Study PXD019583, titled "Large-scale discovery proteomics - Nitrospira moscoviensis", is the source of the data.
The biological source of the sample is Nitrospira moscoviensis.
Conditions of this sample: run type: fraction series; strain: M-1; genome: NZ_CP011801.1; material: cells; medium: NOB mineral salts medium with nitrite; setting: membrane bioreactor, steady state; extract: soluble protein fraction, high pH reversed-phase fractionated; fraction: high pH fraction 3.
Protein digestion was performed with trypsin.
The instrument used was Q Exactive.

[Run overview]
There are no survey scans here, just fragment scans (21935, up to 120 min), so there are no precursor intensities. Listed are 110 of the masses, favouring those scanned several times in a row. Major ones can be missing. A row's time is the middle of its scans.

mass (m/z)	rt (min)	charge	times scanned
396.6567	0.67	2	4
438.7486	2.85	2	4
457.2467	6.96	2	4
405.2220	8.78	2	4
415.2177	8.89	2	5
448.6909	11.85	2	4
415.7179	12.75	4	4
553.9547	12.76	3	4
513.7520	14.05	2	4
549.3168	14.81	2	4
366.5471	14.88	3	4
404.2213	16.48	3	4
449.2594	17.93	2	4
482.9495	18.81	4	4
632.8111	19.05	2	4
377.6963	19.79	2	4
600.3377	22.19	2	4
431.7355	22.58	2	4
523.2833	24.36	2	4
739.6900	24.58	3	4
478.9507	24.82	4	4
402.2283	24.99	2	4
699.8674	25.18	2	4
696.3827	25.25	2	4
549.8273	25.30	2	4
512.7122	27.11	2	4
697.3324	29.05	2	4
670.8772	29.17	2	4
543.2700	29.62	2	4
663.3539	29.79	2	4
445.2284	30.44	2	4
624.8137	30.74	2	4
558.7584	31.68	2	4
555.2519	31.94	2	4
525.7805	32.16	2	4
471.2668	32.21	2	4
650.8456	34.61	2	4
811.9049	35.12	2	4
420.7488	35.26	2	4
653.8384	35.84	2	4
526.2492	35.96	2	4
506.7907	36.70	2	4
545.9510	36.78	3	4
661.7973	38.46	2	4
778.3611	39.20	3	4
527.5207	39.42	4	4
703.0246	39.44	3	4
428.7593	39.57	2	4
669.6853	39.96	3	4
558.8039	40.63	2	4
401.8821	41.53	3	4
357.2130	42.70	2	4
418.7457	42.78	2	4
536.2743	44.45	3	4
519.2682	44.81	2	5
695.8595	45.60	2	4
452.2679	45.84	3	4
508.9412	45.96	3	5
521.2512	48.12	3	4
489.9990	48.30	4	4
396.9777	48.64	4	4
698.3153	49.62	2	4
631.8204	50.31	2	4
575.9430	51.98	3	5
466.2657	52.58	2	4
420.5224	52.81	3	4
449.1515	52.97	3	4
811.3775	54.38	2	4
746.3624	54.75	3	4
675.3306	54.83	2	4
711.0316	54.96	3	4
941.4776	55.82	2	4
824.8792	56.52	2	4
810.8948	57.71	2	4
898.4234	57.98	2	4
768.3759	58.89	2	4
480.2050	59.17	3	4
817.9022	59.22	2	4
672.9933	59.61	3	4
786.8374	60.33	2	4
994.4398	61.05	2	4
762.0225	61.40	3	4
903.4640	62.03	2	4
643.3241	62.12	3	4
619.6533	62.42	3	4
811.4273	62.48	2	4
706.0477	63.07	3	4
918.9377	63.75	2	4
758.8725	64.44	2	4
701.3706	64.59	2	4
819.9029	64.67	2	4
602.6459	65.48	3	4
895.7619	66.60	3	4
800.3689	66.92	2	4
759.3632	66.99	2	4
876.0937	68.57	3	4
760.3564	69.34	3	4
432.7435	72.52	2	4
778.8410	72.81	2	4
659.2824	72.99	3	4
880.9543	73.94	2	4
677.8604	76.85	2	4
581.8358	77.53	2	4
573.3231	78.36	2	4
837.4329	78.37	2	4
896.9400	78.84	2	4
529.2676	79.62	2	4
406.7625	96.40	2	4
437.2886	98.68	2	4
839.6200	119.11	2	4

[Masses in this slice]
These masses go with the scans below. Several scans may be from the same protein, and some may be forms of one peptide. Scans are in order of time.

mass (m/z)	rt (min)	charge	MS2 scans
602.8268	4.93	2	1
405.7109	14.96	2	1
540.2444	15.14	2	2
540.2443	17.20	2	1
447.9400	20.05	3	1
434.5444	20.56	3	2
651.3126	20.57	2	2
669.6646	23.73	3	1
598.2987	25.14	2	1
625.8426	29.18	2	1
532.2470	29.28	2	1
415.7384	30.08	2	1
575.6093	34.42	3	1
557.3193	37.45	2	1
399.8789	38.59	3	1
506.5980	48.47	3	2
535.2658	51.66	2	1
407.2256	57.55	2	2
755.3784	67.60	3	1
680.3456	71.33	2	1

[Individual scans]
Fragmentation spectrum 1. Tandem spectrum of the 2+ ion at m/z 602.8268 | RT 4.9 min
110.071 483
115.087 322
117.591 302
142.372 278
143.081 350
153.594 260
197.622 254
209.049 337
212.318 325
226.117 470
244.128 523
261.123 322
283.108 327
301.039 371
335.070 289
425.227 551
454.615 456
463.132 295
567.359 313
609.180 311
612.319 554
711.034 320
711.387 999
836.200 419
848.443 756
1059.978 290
Peak assignments: 612.32: y5 | 711.39: y6 +V | 848.44: y7 +H | 143.08: b2 +AA | 244.13: b3 +T | 226.12: b3-H2O | 115.09: a2 | 110.07: imm. H
First choice: AATLHVQHATR (99%)

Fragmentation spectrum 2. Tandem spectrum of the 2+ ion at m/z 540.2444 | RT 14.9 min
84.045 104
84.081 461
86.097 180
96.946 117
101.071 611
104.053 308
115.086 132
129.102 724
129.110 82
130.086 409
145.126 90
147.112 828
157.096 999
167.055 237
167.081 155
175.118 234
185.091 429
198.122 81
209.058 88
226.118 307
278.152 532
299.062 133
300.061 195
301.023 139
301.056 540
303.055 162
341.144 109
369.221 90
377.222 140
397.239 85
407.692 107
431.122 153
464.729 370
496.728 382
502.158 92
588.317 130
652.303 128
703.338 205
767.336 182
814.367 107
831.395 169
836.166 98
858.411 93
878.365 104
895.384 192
Peak assignments: 147.11: y1 +K | 278.15: y2 +M | 377.22: y3 +V | 652.30: y6 +M(+15.99)GA | 767.34: y7 +D | 895.38: y8 +Q | 496.73: y9(2+) +P | 185.09: b2 +SP | 129.10: y1-H2O | 130.09: y1-NH3 | 588.32: y6-CH4SO | 703.34: y7-CH4SO | 831.40: y8-CH4SO | 878.37: y8-NH3 | 464.73: y9-CH4SO(2+) | 167.08: b2-H2O | 157.10: a2 | 198.12: int PQ-CO | 226.12: int PQ | 341.14: int PQD | 84.05: imm. Q-NH3 | 84.08: imm. K-NH3 | 101.07: imm. Q | 104.05: imm. M
First choice: SPQDM(+15.99)GAVMK (99%)

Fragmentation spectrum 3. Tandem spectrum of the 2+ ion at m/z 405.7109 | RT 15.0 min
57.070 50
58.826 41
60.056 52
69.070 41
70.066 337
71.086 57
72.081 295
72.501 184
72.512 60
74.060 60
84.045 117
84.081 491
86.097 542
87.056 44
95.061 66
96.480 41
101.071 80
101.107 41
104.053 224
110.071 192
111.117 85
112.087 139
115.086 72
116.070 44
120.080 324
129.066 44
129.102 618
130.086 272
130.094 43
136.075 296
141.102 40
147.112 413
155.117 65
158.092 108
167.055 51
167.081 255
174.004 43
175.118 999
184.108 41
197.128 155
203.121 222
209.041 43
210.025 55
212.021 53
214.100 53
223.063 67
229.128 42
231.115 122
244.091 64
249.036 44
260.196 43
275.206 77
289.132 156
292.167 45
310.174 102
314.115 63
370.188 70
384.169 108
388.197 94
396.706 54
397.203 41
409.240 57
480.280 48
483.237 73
Peak assignments: 147.11: y1 +K | 310.17: y2 +Y | 409.24: y3 +V | 480.28: y4 +A | 129.10: y1-H2O | 130.09: y1-NH3 | 292.17: y2-H2O | 314.12: b3-NH3 | 384.17: b4-H2O | 483.24: b5-H2O | 101.07: a1 | 396.71: precursor-H2O(2+) | 397.20: precursor-NH3(2+) | 72.08: imm. V | 84.05: imm. Q-NH3 | 84.08: imm. K-NH3 | 101.11: imm. K | 104.05: imm. M | 136.08: imm. Y
First choice: QMAAVYK (70%)

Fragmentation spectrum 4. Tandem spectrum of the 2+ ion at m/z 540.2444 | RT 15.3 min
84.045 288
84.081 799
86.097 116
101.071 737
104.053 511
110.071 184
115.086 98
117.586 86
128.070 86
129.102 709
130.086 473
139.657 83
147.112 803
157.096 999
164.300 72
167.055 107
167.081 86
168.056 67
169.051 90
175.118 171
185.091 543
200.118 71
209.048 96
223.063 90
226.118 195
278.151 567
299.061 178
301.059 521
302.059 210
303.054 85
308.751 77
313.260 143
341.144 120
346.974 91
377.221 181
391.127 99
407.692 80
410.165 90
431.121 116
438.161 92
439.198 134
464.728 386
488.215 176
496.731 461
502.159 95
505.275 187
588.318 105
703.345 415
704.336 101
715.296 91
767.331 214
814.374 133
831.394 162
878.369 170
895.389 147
Same precursor as scan 2 and at about the same time. Recurring here: that scan's b2, y1, y2, y3, y7, y8 and y9(2+).
Peak assignments: 147.11: y1 +K | 278.15: y2 +M | 377.22: y3 +V | 505.28: y5 +GA | 767.33: y7 +DM(+15.99) | 895.39: y8 +Q | 496.73: y9(2+) +P | 185.09: b2 +SP | 129.10: y1-H2O | 130.09: y1-NH3 | 588.32: y6-CH4SO | 703.35: y7-CH4SO | 831.39: y8-CH4SO | 878.37: y8-NH3 | 439.20: y8-H2O(2+) | 464.73: y9-CH4SO(2+) | 488.22: y9-NH3(2+) | 167.08: b2-H2O | 410.17: b4-H2O | 157.10: a2 | 226.12: int PQ | 341.14: int PQD | 391.13: int QDM(+15.99) | 84.05: imm. Q-NH3 | 84.08: imm. K-NH3 | 101.07: imm. Q | 104.05: imm. M
First choice: SPQDM(+15.99)GAVMK (99%)

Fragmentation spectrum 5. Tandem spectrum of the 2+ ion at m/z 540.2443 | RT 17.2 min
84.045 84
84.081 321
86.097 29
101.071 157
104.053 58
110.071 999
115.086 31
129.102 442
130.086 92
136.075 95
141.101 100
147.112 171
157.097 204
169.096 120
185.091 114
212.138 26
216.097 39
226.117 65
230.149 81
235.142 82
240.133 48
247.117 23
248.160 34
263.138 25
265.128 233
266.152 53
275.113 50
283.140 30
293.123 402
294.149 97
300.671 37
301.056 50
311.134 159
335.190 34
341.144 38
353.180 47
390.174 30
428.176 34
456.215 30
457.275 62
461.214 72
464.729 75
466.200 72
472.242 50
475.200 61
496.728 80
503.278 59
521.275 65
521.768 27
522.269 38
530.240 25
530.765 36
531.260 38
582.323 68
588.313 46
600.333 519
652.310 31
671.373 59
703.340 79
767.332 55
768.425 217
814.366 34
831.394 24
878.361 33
Same precursor as scan 2, but 2 min later. A modification may sit on another residue here, which would move the fragments between the two sites. Recurring here: that scan's b2, y1, y6, y7 and y9(2+).
Peak assignments: 147.11: y1 +K | 294.15: y2 +M(+15.99) | 521.28: y5 +GAV | 652.31: y6 +M | 767.33: y7 +D | 496.73: y9(2+) +PQ | 185.09: b2 +SP | 428.18: b4 +QD | 129.10: y1-H2O | 130.09: y1-NH3 | 230.15: y2-CH4SO | 457.28: y5-CH4SO | 588.31: y6-CH4SO | 703.34: y7-CH4SO | 831.39: y8-CH4SO | 878.36: y8-NH3 | 464.73: y9-CH4SO(2+) | 157.10: a2 | 84.05: imm. Q-NH3 | 84.08: imm. K-NH3 | 101.07: imm. Q | 104.05: imm. M
First choice: SPQDMGAVM(+15.99)K (98%)

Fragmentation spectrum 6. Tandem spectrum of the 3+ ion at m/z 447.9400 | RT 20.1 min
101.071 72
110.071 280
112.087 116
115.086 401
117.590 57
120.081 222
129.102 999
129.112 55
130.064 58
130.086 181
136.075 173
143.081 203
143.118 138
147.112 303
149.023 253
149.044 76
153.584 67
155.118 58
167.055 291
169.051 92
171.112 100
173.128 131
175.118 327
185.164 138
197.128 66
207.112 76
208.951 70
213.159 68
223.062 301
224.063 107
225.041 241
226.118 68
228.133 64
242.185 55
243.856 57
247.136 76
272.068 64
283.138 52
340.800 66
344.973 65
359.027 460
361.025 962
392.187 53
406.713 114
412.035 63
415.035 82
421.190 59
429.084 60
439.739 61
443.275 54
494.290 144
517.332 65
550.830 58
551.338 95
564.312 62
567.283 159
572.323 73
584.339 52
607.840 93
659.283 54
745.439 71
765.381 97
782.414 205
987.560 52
Peak assignments: 147.11: y1 +K | 517.33: y4 +ELK | 745.44: y6 +EV | 987.56: y8 +NK | 494.29: y8(2+) | 550.83: y9(2+) +L | 143.08: b2 +AA | 129.10: y1-H2O | 130.09: y1-NH3 | 115.09: a2
First choice: AAVLNKEVELKK (90%)

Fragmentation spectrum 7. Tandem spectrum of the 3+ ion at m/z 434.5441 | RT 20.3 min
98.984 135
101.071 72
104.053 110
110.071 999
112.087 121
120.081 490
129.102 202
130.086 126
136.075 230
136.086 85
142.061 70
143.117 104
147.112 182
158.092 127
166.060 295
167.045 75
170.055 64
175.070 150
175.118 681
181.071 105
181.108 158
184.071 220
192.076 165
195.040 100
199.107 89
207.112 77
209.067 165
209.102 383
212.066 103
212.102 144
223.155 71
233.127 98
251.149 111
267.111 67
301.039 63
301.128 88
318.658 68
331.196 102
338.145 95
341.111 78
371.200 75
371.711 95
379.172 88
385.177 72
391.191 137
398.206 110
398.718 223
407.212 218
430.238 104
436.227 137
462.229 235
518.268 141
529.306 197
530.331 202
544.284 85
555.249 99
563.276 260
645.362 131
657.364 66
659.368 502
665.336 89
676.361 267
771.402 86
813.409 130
Peak assignments: 175.12: y1 +R | 391.19: y3 +SE | 462.23: y4 +A | 563.28: y5 +T | 676.36: y6 +L | 407.21: y7(2+) +H | 158.09: y1-NH3 | 398.21: y7-H2O(2+) | 212.07: b2-NH3 | 555.25: b10-H2O(2+) | 110.07: imm. H | 112.09: imm. R-NH3 | 136.08: imm. Y
First choice: NNPYHLTASER (99%)

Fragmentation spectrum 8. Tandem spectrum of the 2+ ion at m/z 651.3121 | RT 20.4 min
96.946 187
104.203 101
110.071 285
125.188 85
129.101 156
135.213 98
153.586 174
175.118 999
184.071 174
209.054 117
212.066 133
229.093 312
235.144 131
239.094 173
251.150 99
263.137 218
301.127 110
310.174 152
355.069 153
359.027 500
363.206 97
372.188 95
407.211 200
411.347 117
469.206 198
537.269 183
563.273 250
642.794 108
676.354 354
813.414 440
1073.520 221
Same neutral mass as scan 7, at another charge and at about the same time. The peaks in common include that scan's y1, y5, y6 and y7(2+).
Peak assignments: 175.12: y1 +R | 563.27: y5 | 676.35: y6 +L | 813.41: y7 +H | 407.21: y7(2+) | 1073.52: y9 +PY | 537.27: y9(2+) | 229.09: b2 +NN | 212.07: b2-NH3 | 642.79: precursor-NH3(2+) | 251.15: int HL | 301.13: int YH | 110.07: imm. H
First choice: NNPYHLTASER (99%)

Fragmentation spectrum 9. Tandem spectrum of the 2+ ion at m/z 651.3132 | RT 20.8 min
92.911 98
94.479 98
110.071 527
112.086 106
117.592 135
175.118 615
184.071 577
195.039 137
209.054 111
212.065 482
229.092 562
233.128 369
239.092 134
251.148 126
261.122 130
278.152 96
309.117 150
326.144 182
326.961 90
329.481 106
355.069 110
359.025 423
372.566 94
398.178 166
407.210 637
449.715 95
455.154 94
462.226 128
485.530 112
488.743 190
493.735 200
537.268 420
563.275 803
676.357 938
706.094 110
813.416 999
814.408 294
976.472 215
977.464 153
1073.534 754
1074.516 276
Same neutral mass as scan 7, at another charge and at about the same time. Shared peaks include that scan's y1, y4, y5, y6 and y7(2+).
Peak assignments: 175.12: y1 +R | 462.23: y4 +ASE | 563.28: y5 +T | 676.36: y6 +L | 813.42: y7 +H | 407.21: y7(2+) | 976.47: y8 +Y | 488.74: y8(2+) | 1073.53: y9 +P | 537.27: y9(2+) | 229.09: b2 +NN | 326.14: b3 +P | 212.07: b2-NH3 | 309.12: b3-NH3 | 233.13: int PY-CO | 251.15: int HL | 261.12: int PY | 398.18: int PYH | 110.07: imm. H | 112.09: imm. R-NH3
First choice: NNPYHLTASER (99%)

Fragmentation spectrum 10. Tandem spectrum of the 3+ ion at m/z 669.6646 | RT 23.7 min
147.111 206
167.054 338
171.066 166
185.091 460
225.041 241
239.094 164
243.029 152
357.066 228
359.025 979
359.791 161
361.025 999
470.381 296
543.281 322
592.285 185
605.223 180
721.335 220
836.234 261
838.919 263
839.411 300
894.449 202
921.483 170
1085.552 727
Peak assignments: 721.34: y6 | 1085.55: y10 | 543.28: y10(2+) | 838.92: y16(2+) | 894.45: y17-NH3(2+) | 185.09: b2-H2O | 592.29: int PQTGAH
First choice: TTQPQTGAHPGPISTQTER (60%)

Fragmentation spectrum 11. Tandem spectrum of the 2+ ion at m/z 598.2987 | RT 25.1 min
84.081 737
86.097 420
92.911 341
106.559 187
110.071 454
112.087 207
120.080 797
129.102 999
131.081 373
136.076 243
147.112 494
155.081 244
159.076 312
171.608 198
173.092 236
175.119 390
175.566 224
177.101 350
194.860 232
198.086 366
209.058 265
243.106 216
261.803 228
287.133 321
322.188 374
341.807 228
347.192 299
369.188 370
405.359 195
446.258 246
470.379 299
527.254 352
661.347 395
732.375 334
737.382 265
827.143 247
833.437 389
Peak assignments: 147.11: y1 +K | 347.19: y3 +AE | 446.26: y4 +V | 661.35: y6 +SQ | 732.38: y7 +A | 833.44: y8 +T | 159.08: b2 +AS | 129.10: y1-H2O | 198.09: b3-H2O | 131.08: a2 | 287.13: int ASQ | 84.08: imm. K-NH3 | 120.08: imm. F
First choice: ASGFTASQVAEK (99%)

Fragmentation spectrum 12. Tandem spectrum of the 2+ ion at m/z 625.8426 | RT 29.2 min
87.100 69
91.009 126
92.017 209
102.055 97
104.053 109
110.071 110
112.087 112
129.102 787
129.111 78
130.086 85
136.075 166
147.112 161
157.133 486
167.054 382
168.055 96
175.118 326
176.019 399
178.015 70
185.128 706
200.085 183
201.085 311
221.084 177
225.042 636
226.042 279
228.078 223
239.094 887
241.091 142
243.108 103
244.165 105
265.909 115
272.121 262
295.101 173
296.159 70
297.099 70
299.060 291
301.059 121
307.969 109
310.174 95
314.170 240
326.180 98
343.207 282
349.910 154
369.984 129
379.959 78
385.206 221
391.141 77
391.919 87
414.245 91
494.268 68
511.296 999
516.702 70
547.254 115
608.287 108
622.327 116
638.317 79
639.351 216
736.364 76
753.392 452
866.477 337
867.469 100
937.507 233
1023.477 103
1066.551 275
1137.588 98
Peak assignments: 175.12: y1 +R | 343.21: y3 +PA | 414.25: y4 +A | 511.30: y5 +P | 639.35: y6 +Q | 753.39: y7 +N | 866.48: y8 +L | 937.51: y9 +A | 1066.55: y10 +E | 1137.59: y11 +A | 185.13: b2 +IA | 314.17: b3 +E | 385.21: b4 +A | 326.18: y3-NH3 | 494.27: y5-NH3 | 622.33: y6-NH3 | 736.36: y7-NH3 | 296.16: b3-H2O | 157.13: a2 | 272.12: int AEA | 102.06: imm. E | 112.09: imm. R-NH3
First choice: IAEALNQPAPAR (99%)

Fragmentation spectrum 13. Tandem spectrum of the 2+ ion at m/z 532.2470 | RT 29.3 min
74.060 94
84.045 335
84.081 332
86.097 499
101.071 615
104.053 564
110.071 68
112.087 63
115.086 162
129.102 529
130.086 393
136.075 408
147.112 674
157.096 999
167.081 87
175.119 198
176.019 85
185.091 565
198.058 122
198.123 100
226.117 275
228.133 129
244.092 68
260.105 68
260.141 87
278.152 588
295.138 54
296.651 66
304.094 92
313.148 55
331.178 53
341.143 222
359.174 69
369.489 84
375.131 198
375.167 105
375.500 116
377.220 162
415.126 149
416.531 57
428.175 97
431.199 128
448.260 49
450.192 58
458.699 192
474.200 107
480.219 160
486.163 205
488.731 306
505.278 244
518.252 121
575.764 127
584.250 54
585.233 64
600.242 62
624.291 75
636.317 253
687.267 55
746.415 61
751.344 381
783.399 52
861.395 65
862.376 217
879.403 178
Compared with scan 5, the neutral mass is about 15.99 Da lighter. Shared peaks include that scan's b2, b4 and y1. Shifted by that mass, divided by the ion's charge: that scan's y2 to 278.15, y5 to 505.28, y6 to 636.32, y7 to 751.34, y9(2+) to 488.73.
Peak assignments: 147.11: y1 +K | 278.15: y2 +M | 377.22: y3 +V | 448.26: y4 +A | 505.28: y5 +G | 636.32: y6 +M | 751.34: y7 +D | 879.40: y8 +Q | 488.73: y9(2+) +P | 185.09: b2 +SP | 313.15: b3 +Q | 428.18: b4 +D | 687.27: b7 +MGA | 129.10: y1-H2O | 130.09: y1-NH3 | 260.14: y2-H2O | 861.40: y8-H2O | 862.38: y8-NH3 | 431.20: y8-H2O(2+) | 480.22: y9-NH3(2+) | 167.08: b2-H2O | 295.14: b3-H2O | 157.10: a2 | 198.12: int PQ-CO | 226.12: int PQ | 228.13: int GAV | 244.09: int QD | 260.11: int MGA | 304.09: int DMG | 341.14: int PQD | 359.17: int MGAV | 375.13: int QDM | 600.24: int PQDMGA | 84.05: imm. Q-NH3 | 84.08: imm. K-NH3 | 101.07: imm. Q | 104.05: imm. M
First choice: SPQDMGAVMK (99%)

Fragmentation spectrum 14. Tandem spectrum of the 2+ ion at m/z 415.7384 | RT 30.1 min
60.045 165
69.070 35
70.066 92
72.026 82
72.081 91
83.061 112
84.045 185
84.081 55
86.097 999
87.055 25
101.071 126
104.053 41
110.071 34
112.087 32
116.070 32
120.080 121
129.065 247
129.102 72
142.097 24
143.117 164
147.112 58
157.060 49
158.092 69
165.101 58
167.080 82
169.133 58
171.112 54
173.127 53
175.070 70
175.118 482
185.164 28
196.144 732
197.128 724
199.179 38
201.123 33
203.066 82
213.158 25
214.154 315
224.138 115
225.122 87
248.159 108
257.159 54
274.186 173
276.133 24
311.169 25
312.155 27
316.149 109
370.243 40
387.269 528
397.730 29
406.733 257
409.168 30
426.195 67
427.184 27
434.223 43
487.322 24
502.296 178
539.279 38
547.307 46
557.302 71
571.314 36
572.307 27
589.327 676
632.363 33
Peak assignments: 175.12: y1 +R | 274.19: y2 +V | 387.27: y3 +L | 502.30: y4 +D | 589.33: y5 +S | 158.09: y1-NH3 | 257.16: y2-NH3 | 370.24: y3-NH3 | 571.31: y5-H2O | 224.14: b2-H2O | 225.12: b2-NH3 | 311.17: b3-H2O | 312.16: b3-NH3 | 426.20: b4-H2O | 427.18: b4-NH3 | 539.28: b5-H2O | 101.07: a1 | 214.15: a2 | 406.73: precursor-H2O(2+) | 173.13: int IS-CO | 175.07: int SD-CO | 185.16: int LV-CO | 201.12: int IS | 203.07: int SD | 213.16: int LV | 316.15: int ISD | 60.05: imm. S | 72.08: imm. V | 84.05: imm. Q-NH3 | 86.10: imm. L/I | 112.09: imm. R-NH3
First choice: QISDLVR (99%)

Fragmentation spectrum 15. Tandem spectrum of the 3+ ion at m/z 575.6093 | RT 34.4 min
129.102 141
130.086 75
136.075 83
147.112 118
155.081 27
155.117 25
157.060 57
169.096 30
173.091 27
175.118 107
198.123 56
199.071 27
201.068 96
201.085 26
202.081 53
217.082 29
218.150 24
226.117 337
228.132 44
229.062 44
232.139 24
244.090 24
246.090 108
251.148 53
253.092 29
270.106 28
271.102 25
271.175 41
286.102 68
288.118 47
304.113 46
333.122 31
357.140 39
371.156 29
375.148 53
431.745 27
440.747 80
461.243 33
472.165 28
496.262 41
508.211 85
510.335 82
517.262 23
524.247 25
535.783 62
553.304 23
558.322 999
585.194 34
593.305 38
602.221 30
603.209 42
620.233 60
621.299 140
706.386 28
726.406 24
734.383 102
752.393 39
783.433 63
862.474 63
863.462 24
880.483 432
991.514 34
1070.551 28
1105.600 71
Peak assignments: 147.11: y1 +K | 510.34: y4 +HLL | 726.41: y6 +TD | 783.43: y7 +G | 880.48: y8 +P | 440.75: y8(2+) | 1105.60: y10 +PQ | 553.30: y10(2+) | 246.09: b2 +MN | 333.12: b3 +S | 620.23: b6 +SEA | 129.10: y1-H2O | 130.09: y1-NH3 | 862.47: y8-H2O | 863.46: y8-NH3 | 431.75: y8-H2O(2+) | 991.51: y9-NH3 | 496.26: y9-NH3(2+) | 229.06: b2-NH3 | 602.22: b6-H2O | 603.21: b6-NH3 | 270.11: int SEA-H2O | 286.10: int SSE-H2O | 288.12: int SEA | 304.11: int SSE | 371.16: int PGTD | 375.15: int SSEA | 508.21: int PGTDH | 621.30: int PGTDHL
First choice: MNSSEAPQPGTDHLLK (99%)

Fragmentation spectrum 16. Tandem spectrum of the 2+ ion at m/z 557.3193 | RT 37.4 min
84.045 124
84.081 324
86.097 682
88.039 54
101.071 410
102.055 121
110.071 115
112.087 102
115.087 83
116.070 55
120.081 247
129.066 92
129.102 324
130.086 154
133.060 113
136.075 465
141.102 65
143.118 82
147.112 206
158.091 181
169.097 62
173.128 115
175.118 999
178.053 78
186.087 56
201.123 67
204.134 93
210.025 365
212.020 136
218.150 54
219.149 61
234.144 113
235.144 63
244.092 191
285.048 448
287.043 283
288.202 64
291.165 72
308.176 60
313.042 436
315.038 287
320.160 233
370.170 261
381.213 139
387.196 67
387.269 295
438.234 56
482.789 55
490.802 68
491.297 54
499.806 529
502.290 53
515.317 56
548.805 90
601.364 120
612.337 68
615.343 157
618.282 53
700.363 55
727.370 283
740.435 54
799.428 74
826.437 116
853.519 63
Peak assignments: 175.12: y1 +R | 288.20: y2 +I | 387.27: y3 +V | 601.36: y5 +VD | 499.81: y8(2+) +QLR | 244.09: b2 +DQ | 727.37: b6 | 826.44: b7 +V | 158.09: y1-NH3 | 740.44: y6-NH3 | 853.52: y7-NH3 | 490.80: y8-H2O(2+) | 491.30: y8-NH3(2+) | 88.04: a1 | 548.81: precursor-NH3(2+) | 84.05: imm. Q-NH3 | 86.10: imm. L/I | 101.07: imm. Q | 112.09: imm. R-NH3
First choice: DQLRVDVIR (99%)

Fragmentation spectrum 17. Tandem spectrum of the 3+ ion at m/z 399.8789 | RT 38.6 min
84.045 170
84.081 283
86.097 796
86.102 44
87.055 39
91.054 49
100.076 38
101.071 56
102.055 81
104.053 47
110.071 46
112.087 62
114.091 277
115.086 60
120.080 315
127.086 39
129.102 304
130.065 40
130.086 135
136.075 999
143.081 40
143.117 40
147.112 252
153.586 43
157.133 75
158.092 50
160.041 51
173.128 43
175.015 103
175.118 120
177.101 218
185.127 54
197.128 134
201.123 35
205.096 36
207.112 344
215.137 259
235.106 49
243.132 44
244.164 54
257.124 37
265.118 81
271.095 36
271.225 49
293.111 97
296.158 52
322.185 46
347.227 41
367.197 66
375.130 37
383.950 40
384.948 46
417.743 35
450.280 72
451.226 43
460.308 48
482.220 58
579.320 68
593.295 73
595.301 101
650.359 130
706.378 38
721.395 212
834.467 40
Peak assignments: 147.11: y1 +K | 450.28: y3 +FR | 579.32: y4 +E | 650.36: y5 +A | 721.40: y6 +A | 417.74: y7(2+) +I | 235.11: b2 +AY | 129.10: y1-H2O | 130.09: y1-NH3 | 207.11: a2 | 115.09: int AA-CO | 143.08: int AA | 157.13: int IA-CO | 185.13: int IA | 215.14: int EI-CO | 243.13: int EI | 265.12: int YE-CO | 293.11: int YE | 84.05: imm. E-H2O | 84.08: imm. K-NH3 | 86.10: imm. L/I | 102.06: imm. E | 112.09: imm. R-NH3 | 120.08: imm. F | 136.08: imm. Y
First choice: AYEIAAEFRK (99%)

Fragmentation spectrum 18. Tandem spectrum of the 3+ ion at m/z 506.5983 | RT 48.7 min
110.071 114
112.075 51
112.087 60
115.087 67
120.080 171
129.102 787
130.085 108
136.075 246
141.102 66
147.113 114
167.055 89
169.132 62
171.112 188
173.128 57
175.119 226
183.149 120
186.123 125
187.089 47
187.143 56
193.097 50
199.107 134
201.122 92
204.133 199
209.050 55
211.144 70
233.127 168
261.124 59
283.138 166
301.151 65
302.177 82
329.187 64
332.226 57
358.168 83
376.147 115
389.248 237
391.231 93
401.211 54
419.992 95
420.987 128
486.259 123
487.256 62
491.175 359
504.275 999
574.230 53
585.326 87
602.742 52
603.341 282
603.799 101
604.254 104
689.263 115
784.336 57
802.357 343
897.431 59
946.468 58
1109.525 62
Peak assignments: 147.11: y1 +K | 204.13: y2 +G | 332.23: y3 +K | 389.25: y4 +G | 504.28: y5 +N(+0.98) | 603.34: y6 +V | 302.18: y6(2+) | 946.47: y9 +DDL | 1109.53: y10 +Y | 603.80: y11(2+) +P | 211.14: b2 +IP | 802.36: b7 | 129.10: y1-H2O | 130.09: y1-NH3 | 186.12: y2-H2O | 487.26: y5-NH3 | 391.23: b4-H2O | 784.34: b7-H2O | 897.43: b8-H2O | 183.15: a2 | 171.11: int PT-CO | 199.11: int PT | 233.13: int PY-CO | 261.12: int PY | 301.15: int N(+0.98)GK | 358.17: int N(+0.98)GKG | 376.15: int PYD | 491.18: int PYDD | 604.25: int PYDDL | 136.08: imm. Y
First choice: IPTPYDDLVN(+0.98)GKGK (99%)

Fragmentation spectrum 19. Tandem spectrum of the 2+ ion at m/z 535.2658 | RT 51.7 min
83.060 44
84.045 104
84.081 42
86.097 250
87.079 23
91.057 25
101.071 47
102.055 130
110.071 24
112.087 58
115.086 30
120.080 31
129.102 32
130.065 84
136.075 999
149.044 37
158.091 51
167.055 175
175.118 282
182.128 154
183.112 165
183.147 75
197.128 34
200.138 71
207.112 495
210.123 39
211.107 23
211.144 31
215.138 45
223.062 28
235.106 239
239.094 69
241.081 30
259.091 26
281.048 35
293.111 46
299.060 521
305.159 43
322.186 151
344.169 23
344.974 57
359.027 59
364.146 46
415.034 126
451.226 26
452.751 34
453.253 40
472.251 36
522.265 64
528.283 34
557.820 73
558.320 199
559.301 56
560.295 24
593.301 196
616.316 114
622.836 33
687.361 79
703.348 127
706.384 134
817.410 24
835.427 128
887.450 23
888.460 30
Compared with scan 17, the neutral mass is about 128.10 Da lighter. Recurring here: scan 17's b2. Shifted by that mass: that scan's y3 to 322.19 (y2 here), y4 to 451.23 (y3 here), y5 to 522.27 (y4 here), y6 to 593.30 (y5 here).
Peak assignments: 175.12: y1 +R | 322.19: y2 +F | 451.23: y3 +E | 522.27: y4 +A | 593.30: y5 +A | 706.38: y6 +I | 835.43: y7 +E | 235.11: b2 +AY | 364.15: b3 +E | 158.09: y1-NH3 | 305.16: y2-NH3 | 817.41: y7-H2O | 207.11: a2 | 293.11: int YE | 84.05: imm. E-H2O | 86.10: imm. L/I | 102.06: imm. E | 112.09: imm. R-NH3 | 120.08: imm. F | 136.08: imm. Y
First choice: AYEIAAEFR (99%)

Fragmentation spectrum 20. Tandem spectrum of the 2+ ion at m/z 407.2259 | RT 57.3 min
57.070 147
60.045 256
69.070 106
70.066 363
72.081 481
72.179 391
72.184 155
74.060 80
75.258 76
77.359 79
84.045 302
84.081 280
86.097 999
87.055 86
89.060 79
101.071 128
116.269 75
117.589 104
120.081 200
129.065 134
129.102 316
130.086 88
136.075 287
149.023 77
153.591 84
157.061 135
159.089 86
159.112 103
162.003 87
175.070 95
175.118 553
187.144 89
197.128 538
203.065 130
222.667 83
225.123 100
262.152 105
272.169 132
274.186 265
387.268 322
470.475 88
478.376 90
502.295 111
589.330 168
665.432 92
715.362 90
Compared with scan 14, this peptide measures about 17.02 Da lighter. The peaks in common include scan 14's y1, y2, y3, y4 and y5.
Peak assignments: 175.12: y1 +R | 274.19: y2 +V | 387.27: y3 +L | 502.30: y4 +D | 589.33: y5 +S | 225.12: b2 +(-17.03)-QI | 84.05: a1 | 197.13: a2 | 175.07: int SD-CO | 203.07: int SD | 60.05: imm. S | 72.08: imm. V | 86.10: imm. L/I | 101.07: imm. Q
First choice: (-17.03)-QISDLVR (99%)

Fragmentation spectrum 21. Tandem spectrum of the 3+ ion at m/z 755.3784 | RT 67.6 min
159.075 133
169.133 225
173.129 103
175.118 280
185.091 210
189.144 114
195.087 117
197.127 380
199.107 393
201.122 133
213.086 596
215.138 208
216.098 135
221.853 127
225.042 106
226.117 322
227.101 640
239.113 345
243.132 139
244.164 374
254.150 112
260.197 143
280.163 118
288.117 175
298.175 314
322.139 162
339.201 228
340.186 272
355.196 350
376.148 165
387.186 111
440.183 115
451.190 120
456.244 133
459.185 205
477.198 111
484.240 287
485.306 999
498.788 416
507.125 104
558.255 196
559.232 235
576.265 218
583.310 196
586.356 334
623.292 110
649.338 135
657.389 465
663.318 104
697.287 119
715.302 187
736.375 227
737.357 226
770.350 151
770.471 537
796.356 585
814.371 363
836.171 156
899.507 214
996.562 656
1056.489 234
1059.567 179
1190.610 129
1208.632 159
Peak assignments: 260.20: y2 +IK | 485.31: y4 +PQ | 586.36: y5 +T | 657.39: y6 +A | 770.47: y7 +L | 899.51: y8 +E | 996.56: y9 +P | 498.79: y9(2+) | 1208.63: y11 +PD | 239.11: b2 +TH | 451.19: b4 +PD | 715.30: b6 +YT | 814.37: b7 +V | 1056.49: b9 +IE | 697.29: b6-H2O | 796.36: b7-H2O | 339.20: int PQI | 340.19: int IEP | 376.15: int PDY | 477.20: int PDYT | 576.27: int PDYTV
First choice: THPDYTVIEPDPELATPQIK (90%)

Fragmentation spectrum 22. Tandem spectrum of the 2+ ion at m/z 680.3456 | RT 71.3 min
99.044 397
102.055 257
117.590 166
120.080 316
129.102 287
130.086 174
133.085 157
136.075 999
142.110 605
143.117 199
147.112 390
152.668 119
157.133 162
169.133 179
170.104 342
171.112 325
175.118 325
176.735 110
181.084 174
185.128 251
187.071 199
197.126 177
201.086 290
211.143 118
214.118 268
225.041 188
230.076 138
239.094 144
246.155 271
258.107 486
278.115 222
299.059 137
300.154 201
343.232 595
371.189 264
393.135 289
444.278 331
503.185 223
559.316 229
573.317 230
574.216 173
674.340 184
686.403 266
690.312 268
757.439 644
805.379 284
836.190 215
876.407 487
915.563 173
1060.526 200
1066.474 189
Peak assignments: 175.12: y1 +R | 246.16: y2 +A | 559.32: y5 +LAE | 674.34: y6 +D | 805.38: y7 +M | 876.41: y8 +A | 1060.53: y10 +AL | 171.11: b2 +IG | 300.15: b3 +E | 371.19: b4 +A | 143.12: a2 | 258.11: int GEA | 102.06: imm. E
First choice: IGEALAMDLAEAR (99%)

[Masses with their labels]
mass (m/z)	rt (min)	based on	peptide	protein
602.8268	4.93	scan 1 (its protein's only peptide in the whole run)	AATLHVQHATR	Uncharacterized protein (A0A0K2GD89) (rests on one peptide)
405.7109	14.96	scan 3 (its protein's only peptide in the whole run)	QMAAVYK (uncertain)	N-acetyltransferase domain-containing protein (A0A0K2GFN9), if the peptide is right (rests on one peptide)
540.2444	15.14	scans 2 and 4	SPQDM(+15.99)GAVMK	GatB/YqeY domain-containing protein (A0A0K2G9A9)
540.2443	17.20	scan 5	SPQDMGAVM(+15.99)K	GatB/YqeY domain-containing protein (A0A0K2G9A9)
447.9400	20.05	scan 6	AAVLNKEVELKK	GatB/YqeY domain-containing protein (A0A0K2G9A9)
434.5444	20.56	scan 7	NNPYHLTASER	Radical SAM (Modular protein) (A0A0K2G7C9)
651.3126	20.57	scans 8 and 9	NNPYHLTASER	Radical SAM (Modular protein) (A0A0K2G7C9)
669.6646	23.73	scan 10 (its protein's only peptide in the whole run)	TTQPQTGAHPGPISTQTER (uncertain)	Uncharacterized protein (A0A0K2G9D2), if the peptide is right (rests on one peptide)
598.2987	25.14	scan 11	ASGFTASQVAEK	Uncharacterized protein (A0A0K2GGR2)
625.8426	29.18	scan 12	IAEALNQPAPAR	priA
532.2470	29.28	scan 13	SPQDMGAVMK	GatB/YqeY domain-containing protein (A0A0K2G9A9)
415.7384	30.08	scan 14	QISDLVR	GatB/YqeY domain-containing protein (A0A0K2G9A9)
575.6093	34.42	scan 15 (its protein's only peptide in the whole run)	MNSSEAPQPGTDHLLK	DUF3422 domain-containing protein (A0A0K2GH96) (rests on one peptide)
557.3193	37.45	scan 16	DQLRVDVIR	GatB/YqeY domain-containing protein (A0A0K2G9A9)
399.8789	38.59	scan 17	AYEIAAEFRK	Radical SAM (Modular protein) (A0A0K2G7C9)
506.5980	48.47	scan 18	IPTPYDDLVN(+0.98)GKGK	Uncharacterized protein (A0A0K2GGR2)
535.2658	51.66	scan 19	AYEIAAEFR	Radical SAM (Modular protein) (A0A0K2G7C9)
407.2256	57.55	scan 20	(-17.03)-QISDLVR	GatB/YqeY domain-containing protein (A0A0K2G9A9)
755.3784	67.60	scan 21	THPDYTVIEPDPELATPQIK	holB
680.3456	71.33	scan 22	IGEALAMDLAEAR	holB

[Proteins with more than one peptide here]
- Scans 2, 4, 5, 6, 13, 14, 16 and 20: 4 peptides of GatB/YqeY domain-containing protein (NITMOv2_1125, A0A0K2G9A9). These scans cover residues 19-27, 31-42, 114-123 and 138-144 of its 149 residues.
- Scans 7, 8, 9, 17 and 19: 3 peptides of Radical SAM (Modular protein) (NITMOv2_0404, A0A0K2G7C9). These scans cover residues 32-42 and 96-105 of its 637 residues.
- Scans 11 and 18: 2 peptides of Uncharacterized protein (NITMOv2_3415, A0A0K2GGR2). These scans cover residues 93-104 and 187-200 of its 215 residues.
- Scans 21 and 22: 2 peptides of DNA polymerase III subunit delta' (holB, A0A0K2GFV6). These scans cover residues 99-118 and 227-239 of its 364 residues.